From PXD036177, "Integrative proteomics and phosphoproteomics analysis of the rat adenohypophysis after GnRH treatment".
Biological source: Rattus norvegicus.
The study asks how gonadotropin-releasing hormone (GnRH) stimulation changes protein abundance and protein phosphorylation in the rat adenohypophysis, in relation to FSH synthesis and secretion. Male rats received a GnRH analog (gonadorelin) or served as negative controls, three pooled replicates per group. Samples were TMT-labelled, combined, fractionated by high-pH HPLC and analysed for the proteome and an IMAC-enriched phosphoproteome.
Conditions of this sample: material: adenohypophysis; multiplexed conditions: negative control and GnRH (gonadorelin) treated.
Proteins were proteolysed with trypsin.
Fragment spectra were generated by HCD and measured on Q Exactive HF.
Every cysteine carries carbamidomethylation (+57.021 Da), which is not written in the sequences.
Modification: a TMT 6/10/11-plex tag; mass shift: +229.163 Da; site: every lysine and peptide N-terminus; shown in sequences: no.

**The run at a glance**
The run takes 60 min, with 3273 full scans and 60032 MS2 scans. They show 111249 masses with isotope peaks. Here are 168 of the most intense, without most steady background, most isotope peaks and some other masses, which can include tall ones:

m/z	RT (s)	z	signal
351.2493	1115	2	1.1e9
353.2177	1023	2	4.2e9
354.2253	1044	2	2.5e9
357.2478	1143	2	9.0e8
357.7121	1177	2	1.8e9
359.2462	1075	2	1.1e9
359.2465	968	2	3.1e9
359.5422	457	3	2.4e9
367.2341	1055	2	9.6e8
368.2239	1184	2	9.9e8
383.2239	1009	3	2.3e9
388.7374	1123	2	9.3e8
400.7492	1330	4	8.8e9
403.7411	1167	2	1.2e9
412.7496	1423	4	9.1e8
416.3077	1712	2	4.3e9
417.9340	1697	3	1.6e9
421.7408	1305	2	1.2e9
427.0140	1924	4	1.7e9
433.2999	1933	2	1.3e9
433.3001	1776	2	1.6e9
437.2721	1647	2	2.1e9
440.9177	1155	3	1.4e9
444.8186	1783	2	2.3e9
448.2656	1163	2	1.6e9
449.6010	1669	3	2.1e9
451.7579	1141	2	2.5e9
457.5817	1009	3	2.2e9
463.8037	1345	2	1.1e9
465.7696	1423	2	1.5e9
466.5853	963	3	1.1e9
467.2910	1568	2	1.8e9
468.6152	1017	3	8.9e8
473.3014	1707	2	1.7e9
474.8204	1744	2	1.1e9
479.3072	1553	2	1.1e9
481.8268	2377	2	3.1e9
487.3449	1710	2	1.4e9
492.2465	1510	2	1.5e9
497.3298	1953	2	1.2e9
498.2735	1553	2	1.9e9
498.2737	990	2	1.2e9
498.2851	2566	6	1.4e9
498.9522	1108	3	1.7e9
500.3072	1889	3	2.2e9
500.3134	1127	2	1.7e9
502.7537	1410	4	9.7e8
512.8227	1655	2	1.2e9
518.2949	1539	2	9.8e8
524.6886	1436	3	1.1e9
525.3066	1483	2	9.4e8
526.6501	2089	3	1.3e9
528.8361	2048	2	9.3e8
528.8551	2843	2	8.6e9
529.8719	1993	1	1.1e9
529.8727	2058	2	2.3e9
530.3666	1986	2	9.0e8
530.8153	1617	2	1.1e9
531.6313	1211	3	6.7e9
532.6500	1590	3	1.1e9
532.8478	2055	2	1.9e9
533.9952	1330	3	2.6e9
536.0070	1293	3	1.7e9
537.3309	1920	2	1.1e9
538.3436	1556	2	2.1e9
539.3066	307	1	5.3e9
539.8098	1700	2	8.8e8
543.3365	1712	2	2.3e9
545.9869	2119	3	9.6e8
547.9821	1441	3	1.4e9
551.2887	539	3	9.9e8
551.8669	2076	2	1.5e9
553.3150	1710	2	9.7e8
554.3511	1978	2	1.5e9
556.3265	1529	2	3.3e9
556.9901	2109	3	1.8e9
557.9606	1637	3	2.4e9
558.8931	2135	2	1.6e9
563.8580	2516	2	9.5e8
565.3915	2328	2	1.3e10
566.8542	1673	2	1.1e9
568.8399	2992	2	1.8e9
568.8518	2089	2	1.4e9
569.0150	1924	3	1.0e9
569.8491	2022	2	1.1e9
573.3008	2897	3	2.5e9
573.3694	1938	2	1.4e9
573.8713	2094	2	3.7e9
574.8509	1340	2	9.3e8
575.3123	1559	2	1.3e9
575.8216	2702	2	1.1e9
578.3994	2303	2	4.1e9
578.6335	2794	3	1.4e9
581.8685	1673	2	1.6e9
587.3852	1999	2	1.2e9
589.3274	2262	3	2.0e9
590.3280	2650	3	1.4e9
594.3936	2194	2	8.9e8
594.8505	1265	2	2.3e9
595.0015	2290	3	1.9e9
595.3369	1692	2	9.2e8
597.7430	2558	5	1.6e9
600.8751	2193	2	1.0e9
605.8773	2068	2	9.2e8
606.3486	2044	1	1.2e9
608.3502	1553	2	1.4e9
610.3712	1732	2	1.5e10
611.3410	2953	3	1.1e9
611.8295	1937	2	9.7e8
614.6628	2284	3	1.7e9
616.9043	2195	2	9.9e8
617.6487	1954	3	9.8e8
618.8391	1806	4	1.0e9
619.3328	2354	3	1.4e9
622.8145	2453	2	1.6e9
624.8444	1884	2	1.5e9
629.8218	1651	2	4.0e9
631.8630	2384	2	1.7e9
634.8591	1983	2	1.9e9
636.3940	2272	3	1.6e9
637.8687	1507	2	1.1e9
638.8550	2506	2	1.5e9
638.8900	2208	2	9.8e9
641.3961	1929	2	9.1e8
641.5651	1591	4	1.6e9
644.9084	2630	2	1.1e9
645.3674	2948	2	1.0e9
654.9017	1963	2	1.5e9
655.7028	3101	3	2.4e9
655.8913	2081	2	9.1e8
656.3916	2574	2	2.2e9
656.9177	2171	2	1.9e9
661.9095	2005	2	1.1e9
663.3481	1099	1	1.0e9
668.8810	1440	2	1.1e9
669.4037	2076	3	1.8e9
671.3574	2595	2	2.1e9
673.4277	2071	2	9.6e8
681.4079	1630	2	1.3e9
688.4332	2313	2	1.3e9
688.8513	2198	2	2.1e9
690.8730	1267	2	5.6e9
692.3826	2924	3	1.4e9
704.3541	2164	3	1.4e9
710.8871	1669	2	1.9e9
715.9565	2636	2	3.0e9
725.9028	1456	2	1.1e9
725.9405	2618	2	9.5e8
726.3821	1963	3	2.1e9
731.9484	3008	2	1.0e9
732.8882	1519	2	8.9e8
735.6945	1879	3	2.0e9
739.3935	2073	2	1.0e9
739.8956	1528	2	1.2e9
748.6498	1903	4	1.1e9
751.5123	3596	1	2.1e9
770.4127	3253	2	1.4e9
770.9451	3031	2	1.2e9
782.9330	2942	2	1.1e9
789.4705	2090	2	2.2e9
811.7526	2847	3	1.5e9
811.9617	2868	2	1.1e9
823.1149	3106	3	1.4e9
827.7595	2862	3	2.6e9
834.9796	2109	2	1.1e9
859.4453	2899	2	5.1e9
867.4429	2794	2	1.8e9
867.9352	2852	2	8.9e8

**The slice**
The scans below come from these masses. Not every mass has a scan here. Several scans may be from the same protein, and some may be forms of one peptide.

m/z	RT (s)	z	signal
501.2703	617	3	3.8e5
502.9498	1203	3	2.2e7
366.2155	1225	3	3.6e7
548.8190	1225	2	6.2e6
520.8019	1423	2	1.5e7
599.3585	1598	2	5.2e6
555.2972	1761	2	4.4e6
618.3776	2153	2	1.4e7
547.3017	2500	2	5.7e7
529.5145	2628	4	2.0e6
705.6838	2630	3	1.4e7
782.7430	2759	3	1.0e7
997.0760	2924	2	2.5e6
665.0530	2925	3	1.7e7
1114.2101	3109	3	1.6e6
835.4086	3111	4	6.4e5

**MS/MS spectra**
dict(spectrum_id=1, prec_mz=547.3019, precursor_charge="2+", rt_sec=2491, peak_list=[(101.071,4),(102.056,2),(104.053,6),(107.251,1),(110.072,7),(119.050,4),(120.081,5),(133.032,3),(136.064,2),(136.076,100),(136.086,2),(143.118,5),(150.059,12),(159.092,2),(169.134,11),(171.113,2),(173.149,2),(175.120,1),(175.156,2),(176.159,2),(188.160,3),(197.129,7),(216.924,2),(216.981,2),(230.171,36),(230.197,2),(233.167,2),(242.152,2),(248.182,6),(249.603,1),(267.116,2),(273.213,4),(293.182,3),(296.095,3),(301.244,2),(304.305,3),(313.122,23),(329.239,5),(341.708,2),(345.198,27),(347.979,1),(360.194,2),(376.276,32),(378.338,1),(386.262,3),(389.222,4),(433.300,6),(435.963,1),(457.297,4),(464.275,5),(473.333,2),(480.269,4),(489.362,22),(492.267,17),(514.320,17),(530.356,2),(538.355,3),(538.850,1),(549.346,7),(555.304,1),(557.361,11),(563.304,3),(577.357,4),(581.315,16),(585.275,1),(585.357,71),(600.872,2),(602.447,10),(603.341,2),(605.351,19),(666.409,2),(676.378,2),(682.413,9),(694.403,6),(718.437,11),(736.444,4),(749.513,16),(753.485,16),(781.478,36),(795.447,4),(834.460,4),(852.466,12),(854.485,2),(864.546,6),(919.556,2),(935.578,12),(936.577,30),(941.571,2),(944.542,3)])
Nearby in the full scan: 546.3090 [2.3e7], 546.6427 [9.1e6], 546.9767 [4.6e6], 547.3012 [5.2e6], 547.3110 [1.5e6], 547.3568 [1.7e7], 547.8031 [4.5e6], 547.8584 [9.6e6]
Candidate: VGAGAPVYM
ID confidence: 0.99
Explained peaks: immonium M (104.053), immonium Y (136.076), y1 (150.059), intact tag (230.171), a1 (301.244), y2 (313.122), b1 (329.239), PVY internal (360.194), b2 (386.262), b3 (457.297), b4 (514.320), a5 (557.361), b5 (585.357), b6 (682.413), a7 (753.485), b7 (781.478), b8 (944.542)

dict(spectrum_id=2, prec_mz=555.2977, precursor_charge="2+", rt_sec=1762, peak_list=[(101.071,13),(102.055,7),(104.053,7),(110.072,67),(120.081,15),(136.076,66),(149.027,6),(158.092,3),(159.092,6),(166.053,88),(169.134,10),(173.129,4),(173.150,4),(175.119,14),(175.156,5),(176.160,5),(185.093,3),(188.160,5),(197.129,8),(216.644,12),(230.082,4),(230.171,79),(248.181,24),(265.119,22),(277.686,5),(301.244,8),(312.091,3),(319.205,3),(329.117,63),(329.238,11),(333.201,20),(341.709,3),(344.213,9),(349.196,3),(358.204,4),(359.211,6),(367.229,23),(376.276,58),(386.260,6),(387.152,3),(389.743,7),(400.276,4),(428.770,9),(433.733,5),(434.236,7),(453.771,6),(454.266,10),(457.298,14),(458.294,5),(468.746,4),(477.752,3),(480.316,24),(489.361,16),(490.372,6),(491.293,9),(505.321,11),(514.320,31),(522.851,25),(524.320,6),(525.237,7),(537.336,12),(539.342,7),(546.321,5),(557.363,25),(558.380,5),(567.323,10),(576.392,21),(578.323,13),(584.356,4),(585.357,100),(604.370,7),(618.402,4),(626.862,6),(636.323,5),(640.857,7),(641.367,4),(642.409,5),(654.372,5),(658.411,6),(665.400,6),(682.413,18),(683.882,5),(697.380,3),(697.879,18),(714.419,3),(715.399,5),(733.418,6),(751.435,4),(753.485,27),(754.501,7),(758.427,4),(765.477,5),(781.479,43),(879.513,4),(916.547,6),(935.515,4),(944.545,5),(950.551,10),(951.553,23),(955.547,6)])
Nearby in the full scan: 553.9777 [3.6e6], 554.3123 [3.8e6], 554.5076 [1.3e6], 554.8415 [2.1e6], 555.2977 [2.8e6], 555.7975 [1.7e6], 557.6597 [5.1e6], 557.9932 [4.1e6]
Compared with scan 1, the neutral mass is about 15.99 Da heavier. The peaks in common include scan 1's b1, b2, b3, b4, b5, b6, b7 and b8. Shifted by that mass: that scan's y1 to 166.053, y2 to 329.117.
Candidate: VGAGAPVYM[+15.9949]
ID confidence: 0.99
Explained peaks: y1-CH4SO (102.055), immonium M (104.053), immonium Y (136.076), y1 (166.053), intact tag (230.171), y2-CH4SO (265.119), a1 (301.244), y2 (329.117), b1 (329.238), b2 (386.260), b3 (457.298), b4 (514.320), y4 (525.237), a5 (557.363), b5 (585.357), b6 (682.413), a7 (753.485), b7 (781.479), a8 (916.547), b8 (944.545)

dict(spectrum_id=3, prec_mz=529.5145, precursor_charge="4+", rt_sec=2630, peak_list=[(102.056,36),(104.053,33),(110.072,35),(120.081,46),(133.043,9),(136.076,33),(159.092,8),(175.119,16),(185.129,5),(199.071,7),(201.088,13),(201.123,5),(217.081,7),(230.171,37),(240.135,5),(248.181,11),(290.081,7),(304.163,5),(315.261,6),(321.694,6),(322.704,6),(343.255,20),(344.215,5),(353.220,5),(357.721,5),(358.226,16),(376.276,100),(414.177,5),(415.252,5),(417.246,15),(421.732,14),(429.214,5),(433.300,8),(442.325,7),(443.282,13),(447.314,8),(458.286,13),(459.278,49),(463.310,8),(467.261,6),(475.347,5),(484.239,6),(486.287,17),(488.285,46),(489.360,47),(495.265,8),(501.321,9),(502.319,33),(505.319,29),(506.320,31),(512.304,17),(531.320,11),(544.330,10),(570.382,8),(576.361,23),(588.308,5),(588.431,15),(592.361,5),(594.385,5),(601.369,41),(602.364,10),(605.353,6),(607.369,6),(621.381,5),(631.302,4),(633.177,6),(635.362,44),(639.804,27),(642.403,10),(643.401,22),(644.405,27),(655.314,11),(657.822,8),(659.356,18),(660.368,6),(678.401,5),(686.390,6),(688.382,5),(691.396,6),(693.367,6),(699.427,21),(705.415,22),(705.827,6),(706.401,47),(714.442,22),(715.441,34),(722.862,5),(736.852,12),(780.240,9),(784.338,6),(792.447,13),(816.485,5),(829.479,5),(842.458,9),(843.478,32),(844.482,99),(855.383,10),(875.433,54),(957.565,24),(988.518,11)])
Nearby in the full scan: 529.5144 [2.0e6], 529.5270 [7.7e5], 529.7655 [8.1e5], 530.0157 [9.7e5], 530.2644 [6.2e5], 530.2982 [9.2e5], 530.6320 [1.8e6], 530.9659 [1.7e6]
Candidate: LYEAMCEFHEAEK
ID confidence: 0.99
Explained peaks: immonium E (102.056), immonium M (104.053), immonium H (110.072), immonium F (120.081), immonium C(cam) (133.043), immonium Y (136.076), intact tag (230.171), a1 (315.261), b1 (343.255), y1 (376.276), EFH internal (414.177), y5++ (421.732), y6++ (495.265), y2 (505.319), b2 (506.320), y3 (576.361), a3 (607.369), b3 (635.362), y8++ (639.804), a4 (678.401), b4-H2O (688.382), b9++ (705.827), b4 (706.401), y5 (842.458)
Further peaks fit a co-eluting peptide: NVTDTDILALER [z=3] - y1 (175.119), y2 (304.163), y3 (417.246), b2 (443.282), y4 (488.285), b3 (544.330), y5 (601.369), b4 (659.356), y7 (829.479), b6 (875.433), b7 (988.518)

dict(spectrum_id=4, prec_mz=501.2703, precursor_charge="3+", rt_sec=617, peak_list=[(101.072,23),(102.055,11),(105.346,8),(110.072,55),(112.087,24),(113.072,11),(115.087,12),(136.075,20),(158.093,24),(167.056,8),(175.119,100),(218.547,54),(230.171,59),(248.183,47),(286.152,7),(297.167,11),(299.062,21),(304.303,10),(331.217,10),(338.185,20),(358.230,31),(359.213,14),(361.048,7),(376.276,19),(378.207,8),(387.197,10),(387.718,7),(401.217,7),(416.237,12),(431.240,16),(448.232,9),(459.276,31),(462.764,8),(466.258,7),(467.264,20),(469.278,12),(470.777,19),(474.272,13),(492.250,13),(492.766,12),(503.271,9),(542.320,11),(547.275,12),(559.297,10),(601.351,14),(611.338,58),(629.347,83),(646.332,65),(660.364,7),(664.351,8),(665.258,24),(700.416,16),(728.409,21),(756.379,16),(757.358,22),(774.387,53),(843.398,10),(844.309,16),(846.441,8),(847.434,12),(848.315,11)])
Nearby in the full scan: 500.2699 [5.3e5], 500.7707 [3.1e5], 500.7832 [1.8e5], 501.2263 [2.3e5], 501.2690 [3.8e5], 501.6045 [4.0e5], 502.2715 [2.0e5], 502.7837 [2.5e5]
Candidate: AGPSSVQSQQQR
ID confidence: 0.99
Explained peaks: immonium Q (101.072), immonium R-NH3 (112.087), y1-NH3 (158.093), y1 (175.119), intact tag (230.171), y2-NH3 (286.152), b2 (358.230), y3 (431.240), b4 (542.320), y4 (559.297), a5 (601.351), b5-H2O (611.338), b5 (629.347), y5 (646.332), a6 (700.416), b6 (728.409), y6-H2O (756.379), y6-NH3 (757.358), y6 (774.387)

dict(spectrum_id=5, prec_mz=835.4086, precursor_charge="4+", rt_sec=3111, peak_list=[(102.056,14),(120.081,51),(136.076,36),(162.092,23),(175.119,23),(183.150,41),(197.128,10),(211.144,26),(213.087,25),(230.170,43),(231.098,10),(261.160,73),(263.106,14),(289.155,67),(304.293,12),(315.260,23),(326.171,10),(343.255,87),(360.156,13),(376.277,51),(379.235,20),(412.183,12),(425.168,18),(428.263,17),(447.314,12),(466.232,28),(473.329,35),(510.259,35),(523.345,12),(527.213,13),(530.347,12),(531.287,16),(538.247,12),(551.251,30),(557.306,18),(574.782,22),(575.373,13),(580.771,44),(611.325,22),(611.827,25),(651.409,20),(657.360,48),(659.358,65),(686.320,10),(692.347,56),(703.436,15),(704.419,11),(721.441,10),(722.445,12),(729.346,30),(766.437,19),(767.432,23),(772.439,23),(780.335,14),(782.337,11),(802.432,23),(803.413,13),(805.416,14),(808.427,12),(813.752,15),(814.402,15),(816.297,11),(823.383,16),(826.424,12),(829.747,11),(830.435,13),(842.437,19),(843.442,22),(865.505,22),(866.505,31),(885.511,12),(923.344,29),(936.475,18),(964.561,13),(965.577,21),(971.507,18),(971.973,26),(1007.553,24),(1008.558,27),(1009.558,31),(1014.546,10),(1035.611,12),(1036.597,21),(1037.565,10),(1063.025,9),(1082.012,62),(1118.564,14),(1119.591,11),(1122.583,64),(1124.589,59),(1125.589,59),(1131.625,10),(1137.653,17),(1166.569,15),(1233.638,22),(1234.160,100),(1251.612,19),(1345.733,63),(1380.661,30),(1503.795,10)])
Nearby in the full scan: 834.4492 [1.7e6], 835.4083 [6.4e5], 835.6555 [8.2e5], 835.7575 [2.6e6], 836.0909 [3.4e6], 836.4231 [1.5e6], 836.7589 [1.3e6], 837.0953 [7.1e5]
Candidate: VM[+15.9949]SEMLTEMVPGQEDSSDLELLQELNR
ID confidence: 0.90
Explained peaks: immonium E (102.056), y1 (175.119), intact tag (230.170), y4 (531.287), y5 (659.358), b4 (692.347), y6 (772.439), b5 (823.383), y7 (885.511), b6 (936.475), y17++ (971.973), y8 (1014.546), b8 (1166.569)

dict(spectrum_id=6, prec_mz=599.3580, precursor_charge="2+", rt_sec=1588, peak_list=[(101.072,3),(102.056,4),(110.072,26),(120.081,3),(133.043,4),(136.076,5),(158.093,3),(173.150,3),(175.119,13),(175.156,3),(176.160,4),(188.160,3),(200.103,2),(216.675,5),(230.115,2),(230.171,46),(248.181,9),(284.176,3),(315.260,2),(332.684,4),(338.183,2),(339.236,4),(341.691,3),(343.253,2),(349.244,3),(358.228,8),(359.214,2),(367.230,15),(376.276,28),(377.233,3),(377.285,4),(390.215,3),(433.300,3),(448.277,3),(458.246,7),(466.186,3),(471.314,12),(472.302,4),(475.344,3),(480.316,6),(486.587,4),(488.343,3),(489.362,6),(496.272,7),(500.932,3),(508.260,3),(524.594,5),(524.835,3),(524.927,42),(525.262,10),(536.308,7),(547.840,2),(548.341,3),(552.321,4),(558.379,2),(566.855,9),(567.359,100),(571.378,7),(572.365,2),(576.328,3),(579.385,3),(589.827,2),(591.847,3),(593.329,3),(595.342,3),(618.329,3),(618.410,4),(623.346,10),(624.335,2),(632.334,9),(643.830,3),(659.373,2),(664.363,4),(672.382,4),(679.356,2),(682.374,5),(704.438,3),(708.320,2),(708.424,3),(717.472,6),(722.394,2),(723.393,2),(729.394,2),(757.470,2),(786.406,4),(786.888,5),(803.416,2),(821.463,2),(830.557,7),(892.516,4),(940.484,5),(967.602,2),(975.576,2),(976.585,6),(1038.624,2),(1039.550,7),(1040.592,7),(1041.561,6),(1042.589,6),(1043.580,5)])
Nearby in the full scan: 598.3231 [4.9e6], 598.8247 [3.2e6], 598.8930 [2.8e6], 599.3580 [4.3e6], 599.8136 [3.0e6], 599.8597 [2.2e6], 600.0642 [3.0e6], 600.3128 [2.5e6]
Candidate: FVM[+15.9949]AAGK
ID confidence: 0.40
Explained peaks: immonium F (120.081), intact tag (230.171), a1 (349.244), y1 (376.276), b1 (377.233), y2 (433.300), a3 (595.342), b3 (623.346), y5 (722.394), y6-CH4SO (757.470), y6 (821.463)

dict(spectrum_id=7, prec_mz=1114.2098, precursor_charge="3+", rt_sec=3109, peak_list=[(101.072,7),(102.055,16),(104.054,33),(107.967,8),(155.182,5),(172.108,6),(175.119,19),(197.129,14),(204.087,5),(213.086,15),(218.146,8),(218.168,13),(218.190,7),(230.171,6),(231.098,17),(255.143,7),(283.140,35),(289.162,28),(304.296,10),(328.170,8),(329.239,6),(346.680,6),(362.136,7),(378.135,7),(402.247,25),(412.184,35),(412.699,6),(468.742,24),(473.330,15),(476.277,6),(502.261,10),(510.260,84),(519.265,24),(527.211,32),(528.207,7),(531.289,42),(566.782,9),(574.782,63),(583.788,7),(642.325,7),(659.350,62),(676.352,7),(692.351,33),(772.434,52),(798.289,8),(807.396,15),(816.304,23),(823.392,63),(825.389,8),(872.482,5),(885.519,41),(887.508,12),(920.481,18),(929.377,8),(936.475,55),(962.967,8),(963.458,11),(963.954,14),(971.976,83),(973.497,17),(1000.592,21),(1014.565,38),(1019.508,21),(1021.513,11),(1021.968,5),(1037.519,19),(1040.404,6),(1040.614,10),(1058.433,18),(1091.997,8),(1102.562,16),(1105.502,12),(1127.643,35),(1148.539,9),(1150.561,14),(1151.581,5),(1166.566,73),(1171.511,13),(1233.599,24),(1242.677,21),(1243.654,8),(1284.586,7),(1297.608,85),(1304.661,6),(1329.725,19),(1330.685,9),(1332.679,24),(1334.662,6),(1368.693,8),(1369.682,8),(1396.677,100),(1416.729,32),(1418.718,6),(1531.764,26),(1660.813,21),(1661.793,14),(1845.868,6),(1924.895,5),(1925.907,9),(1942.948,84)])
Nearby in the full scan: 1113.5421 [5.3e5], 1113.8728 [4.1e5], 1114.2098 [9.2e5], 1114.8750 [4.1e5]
Candidate: VM[+15.9949]SEMLTEMVPGQEDSSDLELLQELNR as its M+2 isotope
ID confidence: 0.98
Explained peaks: immonium Q (101.072), immonium E (102.055), immonium M (104.054), y1 (175.119), VP internal (197.129), TE-H2O internal (213.086), intact tag (230.171), TE internal (231.098), PGQ internal (283.140), y2 (289.162), MVP internal (328.170), b1 (329.239), TEM internal (362.136), y3 (402.247), PGQE internal (412.184), b2 (476.277), PGQED internal (527.211), y4 (531.289), y5-NH3 (642.325), y5 (659.350), b4 (692.351), y6 (772.434), b5 (823.392), b6-CH4SO (872.482), y7 (885.519), b6 (936.475), y17-H2O++ (962.967), y17-NH3++ (963.458), y17-NH3++ iso1 (963.954), y17++ (971.976), y8 (1014.565), b7-H2O (1019.508), y18++ (1021.513), b7 (1037.519), b8-CH4SO (1102.562), y9 (1127.643), b8 (1166.566), y10 (1242.677), b9 (1297.608), y11 (1329.725), b10-CH4SO (1332.679), b10 (1396.677), y12 (1416.729), y13 (1531.764), y14 (1660.813), b13-NH3 (1661.793), y16 (1845.868), y17-NH3 (1925.907), y17 (1942.948)

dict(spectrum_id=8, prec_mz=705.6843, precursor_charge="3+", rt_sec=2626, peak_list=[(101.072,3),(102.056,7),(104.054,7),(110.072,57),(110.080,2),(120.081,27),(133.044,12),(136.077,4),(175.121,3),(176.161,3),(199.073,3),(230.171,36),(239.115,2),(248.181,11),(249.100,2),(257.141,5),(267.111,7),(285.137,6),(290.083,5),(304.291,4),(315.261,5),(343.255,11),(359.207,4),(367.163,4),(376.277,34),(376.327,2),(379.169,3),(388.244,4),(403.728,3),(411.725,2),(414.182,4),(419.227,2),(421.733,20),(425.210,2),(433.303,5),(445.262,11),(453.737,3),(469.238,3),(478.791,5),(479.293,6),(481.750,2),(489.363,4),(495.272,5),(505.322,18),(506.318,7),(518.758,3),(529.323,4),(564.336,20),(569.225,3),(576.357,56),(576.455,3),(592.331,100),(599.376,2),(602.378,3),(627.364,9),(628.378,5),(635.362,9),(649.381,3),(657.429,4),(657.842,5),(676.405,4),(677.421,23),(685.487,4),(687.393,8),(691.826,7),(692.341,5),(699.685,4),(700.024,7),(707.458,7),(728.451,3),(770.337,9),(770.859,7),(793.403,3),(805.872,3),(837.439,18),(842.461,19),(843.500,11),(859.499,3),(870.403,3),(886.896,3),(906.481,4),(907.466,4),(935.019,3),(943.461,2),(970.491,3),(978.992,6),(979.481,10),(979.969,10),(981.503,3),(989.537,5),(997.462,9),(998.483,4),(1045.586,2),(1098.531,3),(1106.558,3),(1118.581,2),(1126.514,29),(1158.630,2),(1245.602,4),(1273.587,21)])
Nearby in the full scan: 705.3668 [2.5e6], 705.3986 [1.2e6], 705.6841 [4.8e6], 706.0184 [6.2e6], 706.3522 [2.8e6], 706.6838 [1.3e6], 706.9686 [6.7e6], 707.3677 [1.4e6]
Same neutral mass as scan 3, in a different charge state and at about the same time. The peaks in common include scan 3's b2, b3, y1, y2, y3, y5, y5++ and y6++.
Candidate: LYEAMCEFHEAEK
ID confidence: 0.99
Explained peaks: immonium E (102.056), immonium M (104.054), immonium H (110.072), immonium F (120.081), immonium C(cam) (133.044), immonium Y (136.077), intact tag (230.171), HE-CO internal (239.115), HE-H2O internal (249.100), FH-CO internal (257.141), HE internal (267.111), FH internal (285.137), CE internal (290.083), a1 (315.261), b1 (343.255), y1 (376.277), y5++ (421.733), y6++ (495.272), y2 (505.322), b2 (506.318), y3 (576.357), b3 (635.362), y4-H2O (687.393), precursor-H2O+++ (699.685), precursor-H2O+++ iso1 (700.024), b10++ (770.337), b11++ (805.872), b5 (837.439), y5 (842.461), y12++ (886.896), y6 (989.537), b6 (997.462), y7 (1118.581), b7 (1126.514), b8 (1273.587)

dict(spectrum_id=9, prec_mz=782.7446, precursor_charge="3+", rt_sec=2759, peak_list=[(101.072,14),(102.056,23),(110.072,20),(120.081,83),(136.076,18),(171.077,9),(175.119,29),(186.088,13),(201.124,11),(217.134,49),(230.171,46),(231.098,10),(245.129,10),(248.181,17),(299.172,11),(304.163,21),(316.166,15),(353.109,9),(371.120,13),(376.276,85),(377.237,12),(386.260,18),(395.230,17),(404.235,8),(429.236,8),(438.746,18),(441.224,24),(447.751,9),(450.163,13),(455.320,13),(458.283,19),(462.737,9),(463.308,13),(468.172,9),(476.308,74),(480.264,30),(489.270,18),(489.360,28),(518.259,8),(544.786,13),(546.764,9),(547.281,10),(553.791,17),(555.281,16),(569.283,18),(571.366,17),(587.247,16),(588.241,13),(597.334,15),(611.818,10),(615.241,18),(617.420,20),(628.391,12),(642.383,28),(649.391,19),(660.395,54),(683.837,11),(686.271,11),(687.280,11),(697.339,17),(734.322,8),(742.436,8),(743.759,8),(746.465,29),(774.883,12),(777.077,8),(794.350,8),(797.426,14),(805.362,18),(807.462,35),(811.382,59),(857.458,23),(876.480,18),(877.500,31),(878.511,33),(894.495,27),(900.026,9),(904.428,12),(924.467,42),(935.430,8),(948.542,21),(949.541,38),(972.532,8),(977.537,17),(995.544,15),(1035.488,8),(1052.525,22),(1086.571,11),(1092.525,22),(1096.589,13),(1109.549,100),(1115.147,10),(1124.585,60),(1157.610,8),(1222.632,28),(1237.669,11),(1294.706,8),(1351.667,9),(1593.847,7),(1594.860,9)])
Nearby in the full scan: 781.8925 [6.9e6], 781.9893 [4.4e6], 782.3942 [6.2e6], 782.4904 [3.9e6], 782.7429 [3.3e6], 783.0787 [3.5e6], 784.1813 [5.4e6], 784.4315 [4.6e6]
Candidate: FVPSFSTEIGQLNQQHER
ID confidence: 0.99
Explained peaks: immonium Q (101.072), immonium E (102.056), immonium H (110.072), immonium F (120.081), y1 (175.119), GQ internal (186.088), intact tag (230.171), TE internal (231.098), IGQ internal (299.172), y2 (304.163), b1 (377.237), y3 (441.224), y7++ (462.737), b2 (476.308), y8-NH3++ (518.259), y9-NH3++ (546.764), y9++ (555.281), y4 (569.283), y10++ (611.818), b4-H2O (642.383), b4 (660.395), y5 (697.339), y6-NH3 (794.350), b5 (807.462), y6 (811.382), b6-H2O (876.480), b6 (894.495), y7 (924.467), b7-H2O (977.537), b7 (995.544), y8 (1052.525), y9-NH3 (1092.525), a8 (1096.589), y9 (1109.549), b8 (1124.585), y10 (1222.632), b9 (1237.669), y11 (1351.667)

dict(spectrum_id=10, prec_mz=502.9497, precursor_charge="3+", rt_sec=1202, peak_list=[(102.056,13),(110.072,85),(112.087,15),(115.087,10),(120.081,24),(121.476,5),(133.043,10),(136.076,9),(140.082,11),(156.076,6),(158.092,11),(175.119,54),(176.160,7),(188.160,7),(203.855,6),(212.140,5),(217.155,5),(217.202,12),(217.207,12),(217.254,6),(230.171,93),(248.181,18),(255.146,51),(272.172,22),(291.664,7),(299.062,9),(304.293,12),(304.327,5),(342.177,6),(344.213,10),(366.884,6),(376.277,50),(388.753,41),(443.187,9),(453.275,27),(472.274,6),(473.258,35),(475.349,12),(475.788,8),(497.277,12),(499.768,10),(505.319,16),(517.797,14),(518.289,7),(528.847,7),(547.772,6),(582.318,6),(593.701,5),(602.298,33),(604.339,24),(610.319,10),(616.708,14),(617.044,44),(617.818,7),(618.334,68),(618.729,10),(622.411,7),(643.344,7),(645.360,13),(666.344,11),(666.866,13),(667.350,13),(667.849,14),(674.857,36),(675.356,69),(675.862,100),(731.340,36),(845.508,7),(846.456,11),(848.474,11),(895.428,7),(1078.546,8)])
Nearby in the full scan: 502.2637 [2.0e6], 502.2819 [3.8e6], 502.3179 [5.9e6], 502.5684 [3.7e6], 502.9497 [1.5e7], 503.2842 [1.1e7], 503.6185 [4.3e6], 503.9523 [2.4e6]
Candidate: NEEEFKPR
ID confidence: 0.99
Explained peaks: immonium E (102.056), immonium R-NH3 (112.087), immonium F (120.081), y1-NH3 (158.092), y1 (175.119), intact tag (230.171), y2-NH3 (255.146), y2 (272.172), b1 (344.213), y4++ (388.753), y5++ (453.275), b2 (473.258), precursor-NH3+++ (497.277), y6++ (517.797), y7++ (582.318), b3 (602.298), b6++ (618.334), b7++ (666.866), b4 (731.340)

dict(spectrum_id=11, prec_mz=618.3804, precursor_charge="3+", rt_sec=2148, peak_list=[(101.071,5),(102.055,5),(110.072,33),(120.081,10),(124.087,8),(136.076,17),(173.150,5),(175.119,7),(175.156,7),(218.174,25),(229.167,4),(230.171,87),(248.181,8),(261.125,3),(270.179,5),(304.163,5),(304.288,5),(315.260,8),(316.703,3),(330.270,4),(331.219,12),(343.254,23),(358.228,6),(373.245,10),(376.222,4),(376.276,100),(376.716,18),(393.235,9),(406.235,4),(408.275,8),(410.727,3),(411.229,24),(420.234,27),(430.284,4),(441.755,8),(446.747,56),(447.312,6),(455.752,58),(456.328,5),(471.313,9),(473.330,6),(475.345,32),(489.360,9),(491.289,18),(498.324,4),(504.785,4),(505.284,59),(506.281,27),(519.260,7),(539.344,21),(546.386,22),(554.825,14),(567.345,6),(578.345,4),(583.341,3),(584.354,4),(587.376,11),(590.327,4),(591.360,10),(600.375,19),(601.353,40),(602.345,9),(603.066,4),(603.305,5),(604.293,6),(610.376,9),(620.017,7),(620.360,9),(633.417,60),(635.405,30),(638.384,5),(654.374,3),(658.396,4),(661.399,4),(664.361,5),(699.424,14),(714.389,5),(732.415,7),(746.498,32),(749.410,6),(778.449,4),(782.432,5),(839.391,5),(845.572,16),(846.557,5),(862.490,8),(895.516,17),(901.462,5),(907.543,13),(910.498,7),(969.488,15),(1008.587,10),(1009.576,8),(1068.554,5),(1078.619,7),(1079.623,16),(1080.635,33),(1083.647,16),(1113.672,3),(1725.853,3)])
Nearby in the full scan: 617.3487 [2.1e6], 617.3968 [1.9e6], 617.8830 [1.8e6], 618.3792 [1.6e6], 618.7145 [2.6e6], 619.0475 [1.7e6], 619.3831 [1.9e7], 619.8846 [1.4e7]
Candidate: unassigned

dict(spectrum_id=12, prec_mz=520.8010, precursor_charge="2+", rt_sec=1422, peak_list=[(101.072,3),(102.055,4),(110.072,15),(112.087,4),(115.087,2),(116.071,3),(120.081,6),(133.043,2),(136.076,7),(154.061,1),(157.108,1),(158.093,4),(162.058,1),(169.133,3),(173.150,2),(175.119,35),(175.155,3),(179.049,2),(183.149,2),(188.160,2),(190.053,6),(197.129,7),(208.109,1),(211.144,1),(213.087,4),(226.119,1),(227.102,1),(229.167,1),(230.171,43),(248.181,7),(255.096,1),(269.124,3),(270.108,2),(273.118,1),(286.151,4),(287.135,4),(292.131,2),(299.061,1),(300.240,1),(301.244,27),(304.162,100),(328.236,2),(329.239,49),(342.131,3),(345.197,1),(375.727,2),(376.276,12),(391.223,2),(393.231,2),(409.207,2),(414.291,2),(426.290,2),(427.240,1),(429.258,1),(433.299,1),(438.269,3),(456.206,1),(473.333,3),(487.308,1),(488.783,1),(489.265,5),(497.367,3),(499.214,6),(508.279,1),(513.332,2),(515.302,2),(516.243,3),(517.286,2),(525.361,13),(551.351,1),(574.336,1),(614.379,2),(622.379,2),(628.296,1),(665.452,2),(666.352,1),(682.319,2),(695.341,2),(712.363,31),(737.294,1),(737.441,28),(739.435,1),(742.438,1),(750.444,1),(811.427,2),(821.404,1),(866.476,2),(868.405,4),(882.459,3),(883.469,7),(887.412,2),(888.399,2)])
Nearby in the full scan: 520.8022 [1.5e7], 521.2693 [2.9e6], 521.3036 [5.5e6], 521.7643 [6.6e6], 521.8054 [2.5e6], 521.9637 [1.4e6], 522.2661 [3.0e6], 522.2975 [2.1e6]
Candidate: VPVPDER
ID confidence: 0.85
Explained peaks: immonium E (102.055), immonium R-NH3 (112.087), y1-H2O (157.108), y1-NH3 (158.093), PV-CO internal (169.133), y1 (175.119), PV internal (197.129), PD internal (213.087), intact tag (230.171), y2-H2O (286.151), y2-NH3 (287.135), a1 (301.244), y2 (304.162), b1 (329.239), PDE internal (342.131), PVPD internal (409.207), b2 (426.290), a3 (497.367), y4-NH3 (499.214), y4 (516.243), b3 (525.361), y6-NH3 (695.341), y6 (712.363), b5 (737.441), b6 (866.476)

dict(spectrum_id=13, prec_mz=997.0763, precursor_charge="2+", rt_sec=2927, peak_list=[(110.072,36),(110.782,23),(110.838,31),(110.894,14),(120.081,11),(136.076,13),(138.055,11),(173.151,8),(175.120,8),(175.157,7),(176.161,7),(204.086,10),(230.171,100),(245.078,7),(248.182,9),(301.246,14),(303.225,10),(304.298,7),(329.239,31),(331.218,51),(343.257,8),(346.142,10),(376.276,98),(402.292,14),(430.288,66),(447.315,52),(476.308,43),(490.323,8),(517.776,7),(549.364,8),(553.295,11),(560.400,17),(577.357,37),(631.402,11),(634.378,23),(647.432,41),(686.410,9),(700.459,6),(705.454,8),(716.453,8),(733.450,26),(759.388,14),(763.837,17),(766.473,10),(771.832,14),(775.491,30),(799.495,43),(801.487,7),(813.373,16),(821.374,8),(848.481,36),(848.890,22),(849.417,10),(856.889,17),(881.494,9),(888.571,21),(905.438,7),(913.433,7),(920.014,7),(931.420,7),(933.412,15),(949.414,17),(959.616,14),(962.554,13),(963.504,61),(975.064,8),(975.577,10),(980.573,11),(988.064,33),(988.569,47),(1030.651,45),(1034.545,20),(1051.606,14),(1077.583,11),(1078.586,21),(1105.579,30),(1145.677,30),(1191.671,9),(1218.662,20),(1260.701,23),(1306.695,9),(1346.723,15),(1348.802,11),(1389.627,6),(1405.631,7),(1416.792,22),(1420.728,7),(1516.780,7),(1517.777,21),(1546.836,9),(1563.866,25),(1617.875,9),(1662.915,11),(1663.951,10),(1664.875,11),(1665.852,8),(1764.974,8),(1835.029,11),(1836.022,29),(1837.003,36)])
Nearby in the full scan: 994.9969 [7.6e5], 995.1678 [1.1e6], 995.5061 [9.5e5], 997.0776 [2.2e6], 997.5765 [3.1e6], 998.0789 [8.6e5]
Candidate: TVFGVDDAALQSLAK
ID confidence: 0.99
Explained peaks: immonium F (120.081), intact tag (230.171), a1 (303.225), b1 (331.218), y1 (376.276), a2 (402.292), b2 (430.288), y2 (447.315), a3 (549.364), y3 (560.400), b3 (577.357), b4 (634.378), y4 (647.432), a5 (705.454), b5 (733.450), y5 (775.491), b6 (848.481), y6 (888.571), y7 (959.616), b7 (963.504), precursor-H2O++ (988.064), precursor-NH3++ (988.569), y8 (1030.651), b8 (1034.545), a9 (1077.583), b9 (1105.579), y9 (1145.677), b10 (1218.662), y10 (1260.701), b11 (1346.723), y12 (1416.792), b13 (1546.836), y13 (1563.866), b14 (1617.875)

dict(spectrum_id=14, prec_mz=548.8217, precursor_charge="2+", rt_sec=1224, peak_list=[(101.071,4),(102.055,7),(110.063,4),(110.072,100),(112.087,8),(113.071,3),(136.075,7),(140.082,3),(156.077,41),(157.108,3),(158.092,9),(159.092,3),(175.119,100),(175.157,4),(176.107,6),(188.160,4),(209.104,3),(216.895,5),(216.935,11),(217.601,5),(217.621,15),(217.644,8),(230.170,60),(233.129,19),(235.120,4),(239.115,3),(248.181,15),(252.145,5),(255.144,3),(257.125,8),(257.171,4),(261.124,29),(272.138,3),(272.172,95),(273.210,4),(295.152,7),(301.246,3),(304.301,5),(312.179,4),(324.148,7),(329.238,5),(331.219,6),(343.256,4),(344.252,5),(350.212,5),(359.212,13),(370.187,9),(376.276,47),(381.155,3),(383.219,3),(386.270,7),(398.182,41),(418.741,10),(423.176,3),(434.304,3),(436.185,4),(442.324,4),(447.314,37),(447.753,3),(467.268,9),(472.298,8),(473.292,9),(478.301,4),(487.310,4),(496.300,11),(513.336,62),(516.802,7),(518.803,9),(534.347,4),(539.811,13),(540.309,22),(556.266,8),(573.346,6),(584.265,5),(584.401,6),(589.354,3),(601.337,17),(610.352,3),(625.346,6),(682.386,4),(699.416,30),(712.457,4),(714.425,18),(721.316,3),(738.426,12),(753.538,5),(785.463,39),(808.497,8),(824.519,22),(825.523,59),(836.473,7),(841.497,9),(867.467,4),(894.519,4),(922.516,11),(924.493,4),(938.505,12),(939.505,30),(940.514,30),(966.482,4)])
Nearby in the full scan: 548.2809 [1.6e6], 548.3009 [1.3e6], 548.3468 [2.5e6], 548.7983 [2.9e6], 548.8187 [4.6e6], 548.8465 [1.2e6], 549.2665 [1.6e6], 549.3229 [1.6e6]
Candidate: ELELAHR
ID confidence: 0.99
Explained peaks: immonium E (102.055), immonium H (110.072), immonium R-NH3 (112.087), y1-H2O (157.108), y1-NH3 (158.092), y1 (175.119), intact tag (230.170), y2-NH3 (295.152), y2 (312.179), a1 (331.219), b1 (359.212), y3 (383.219), b2 (472.298), y4 (496.300), precursor-H2O++ (539.811), precursor-NH3++ (540.309), a3 (573.346), b3 (601.337), y5 (625.346), b4 (714.425), y6 (738.426), b5 (785.463), b6 (922.516)

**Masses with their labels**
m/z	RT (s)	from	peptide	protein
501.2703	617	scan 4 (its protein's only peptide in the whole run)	AGPSSVQSQQQR	PDE5A1 (rests on one peptide)
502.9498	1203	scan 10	NEEEFKPR	Interferon-gamma-inducible GTPase Ifgga1 protein (Q4V797)
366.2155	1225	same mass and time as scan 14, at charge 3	ELELAHR	Ctr9
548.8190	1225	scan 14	ELELAHR	Ctr9
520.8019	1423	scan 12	VPVPDER	Ola1
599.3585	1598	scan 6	FVM[+15.9949]AAGK (only a guess)	a variant or close relative of Ola1, if the peptide is right
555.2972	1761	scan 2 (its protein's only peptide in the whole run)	VGAGAPVYM[+15.9949]	Core Histone H2A/H2B/H3 domain-containing protein (A0ABK0LRD2) (rests on one peptide)
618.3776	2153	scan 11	unlabelled	-
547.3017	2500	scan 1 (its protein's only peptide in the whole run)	VGAGAPVYM	Core Histone H2A/H2B/H3 domain-containing protein (A0ABK0LRD2) (rests on one peptide)
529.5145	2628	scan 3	LYEAMCEFHEAEK	Ctr9
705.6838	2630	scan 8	LYEAMCEFHEAEK	Ctr9
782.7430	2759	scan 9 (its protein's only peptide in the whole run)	FVPSFSTEIGQLNQQHER	Orc2 (rests on one peptide)
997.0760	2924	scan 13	TVFGVDDAALQSLAK	Interferon-gamma-inducible GTPase Ifgga1 protein (Q4V797)
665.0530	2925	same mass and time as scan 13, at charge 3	TVFGVDDAALQSLAK	Interferon-gamma-inducible GTPase Ifgga1 protein (Q4V797)
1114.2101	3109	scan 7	VM[+15.9949]SEMLTEMVPGQEDSSDLELLQELNR as its M+2 isotope	Tom1l2
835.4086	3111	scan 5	VM[+15.9949]SEMLTEMVPGQEDSSDLELLQELNR	Tom1l2

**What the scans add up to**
- Scans 3, 8 and 14: 2 peptides of RNA polymerase-associated protein CTR9 homolog (Ctr9, G3V897). These scans cover residues 506-518 and 785-791 of its 1173 residues.
- Scans 10 and 13: 2 peptides of Interferon-gamma-inducible GTPase Ifgga1 protein (RGD1309362, Q4V797). These scans cover residues 190-197 and 317-331 of its 417 residues.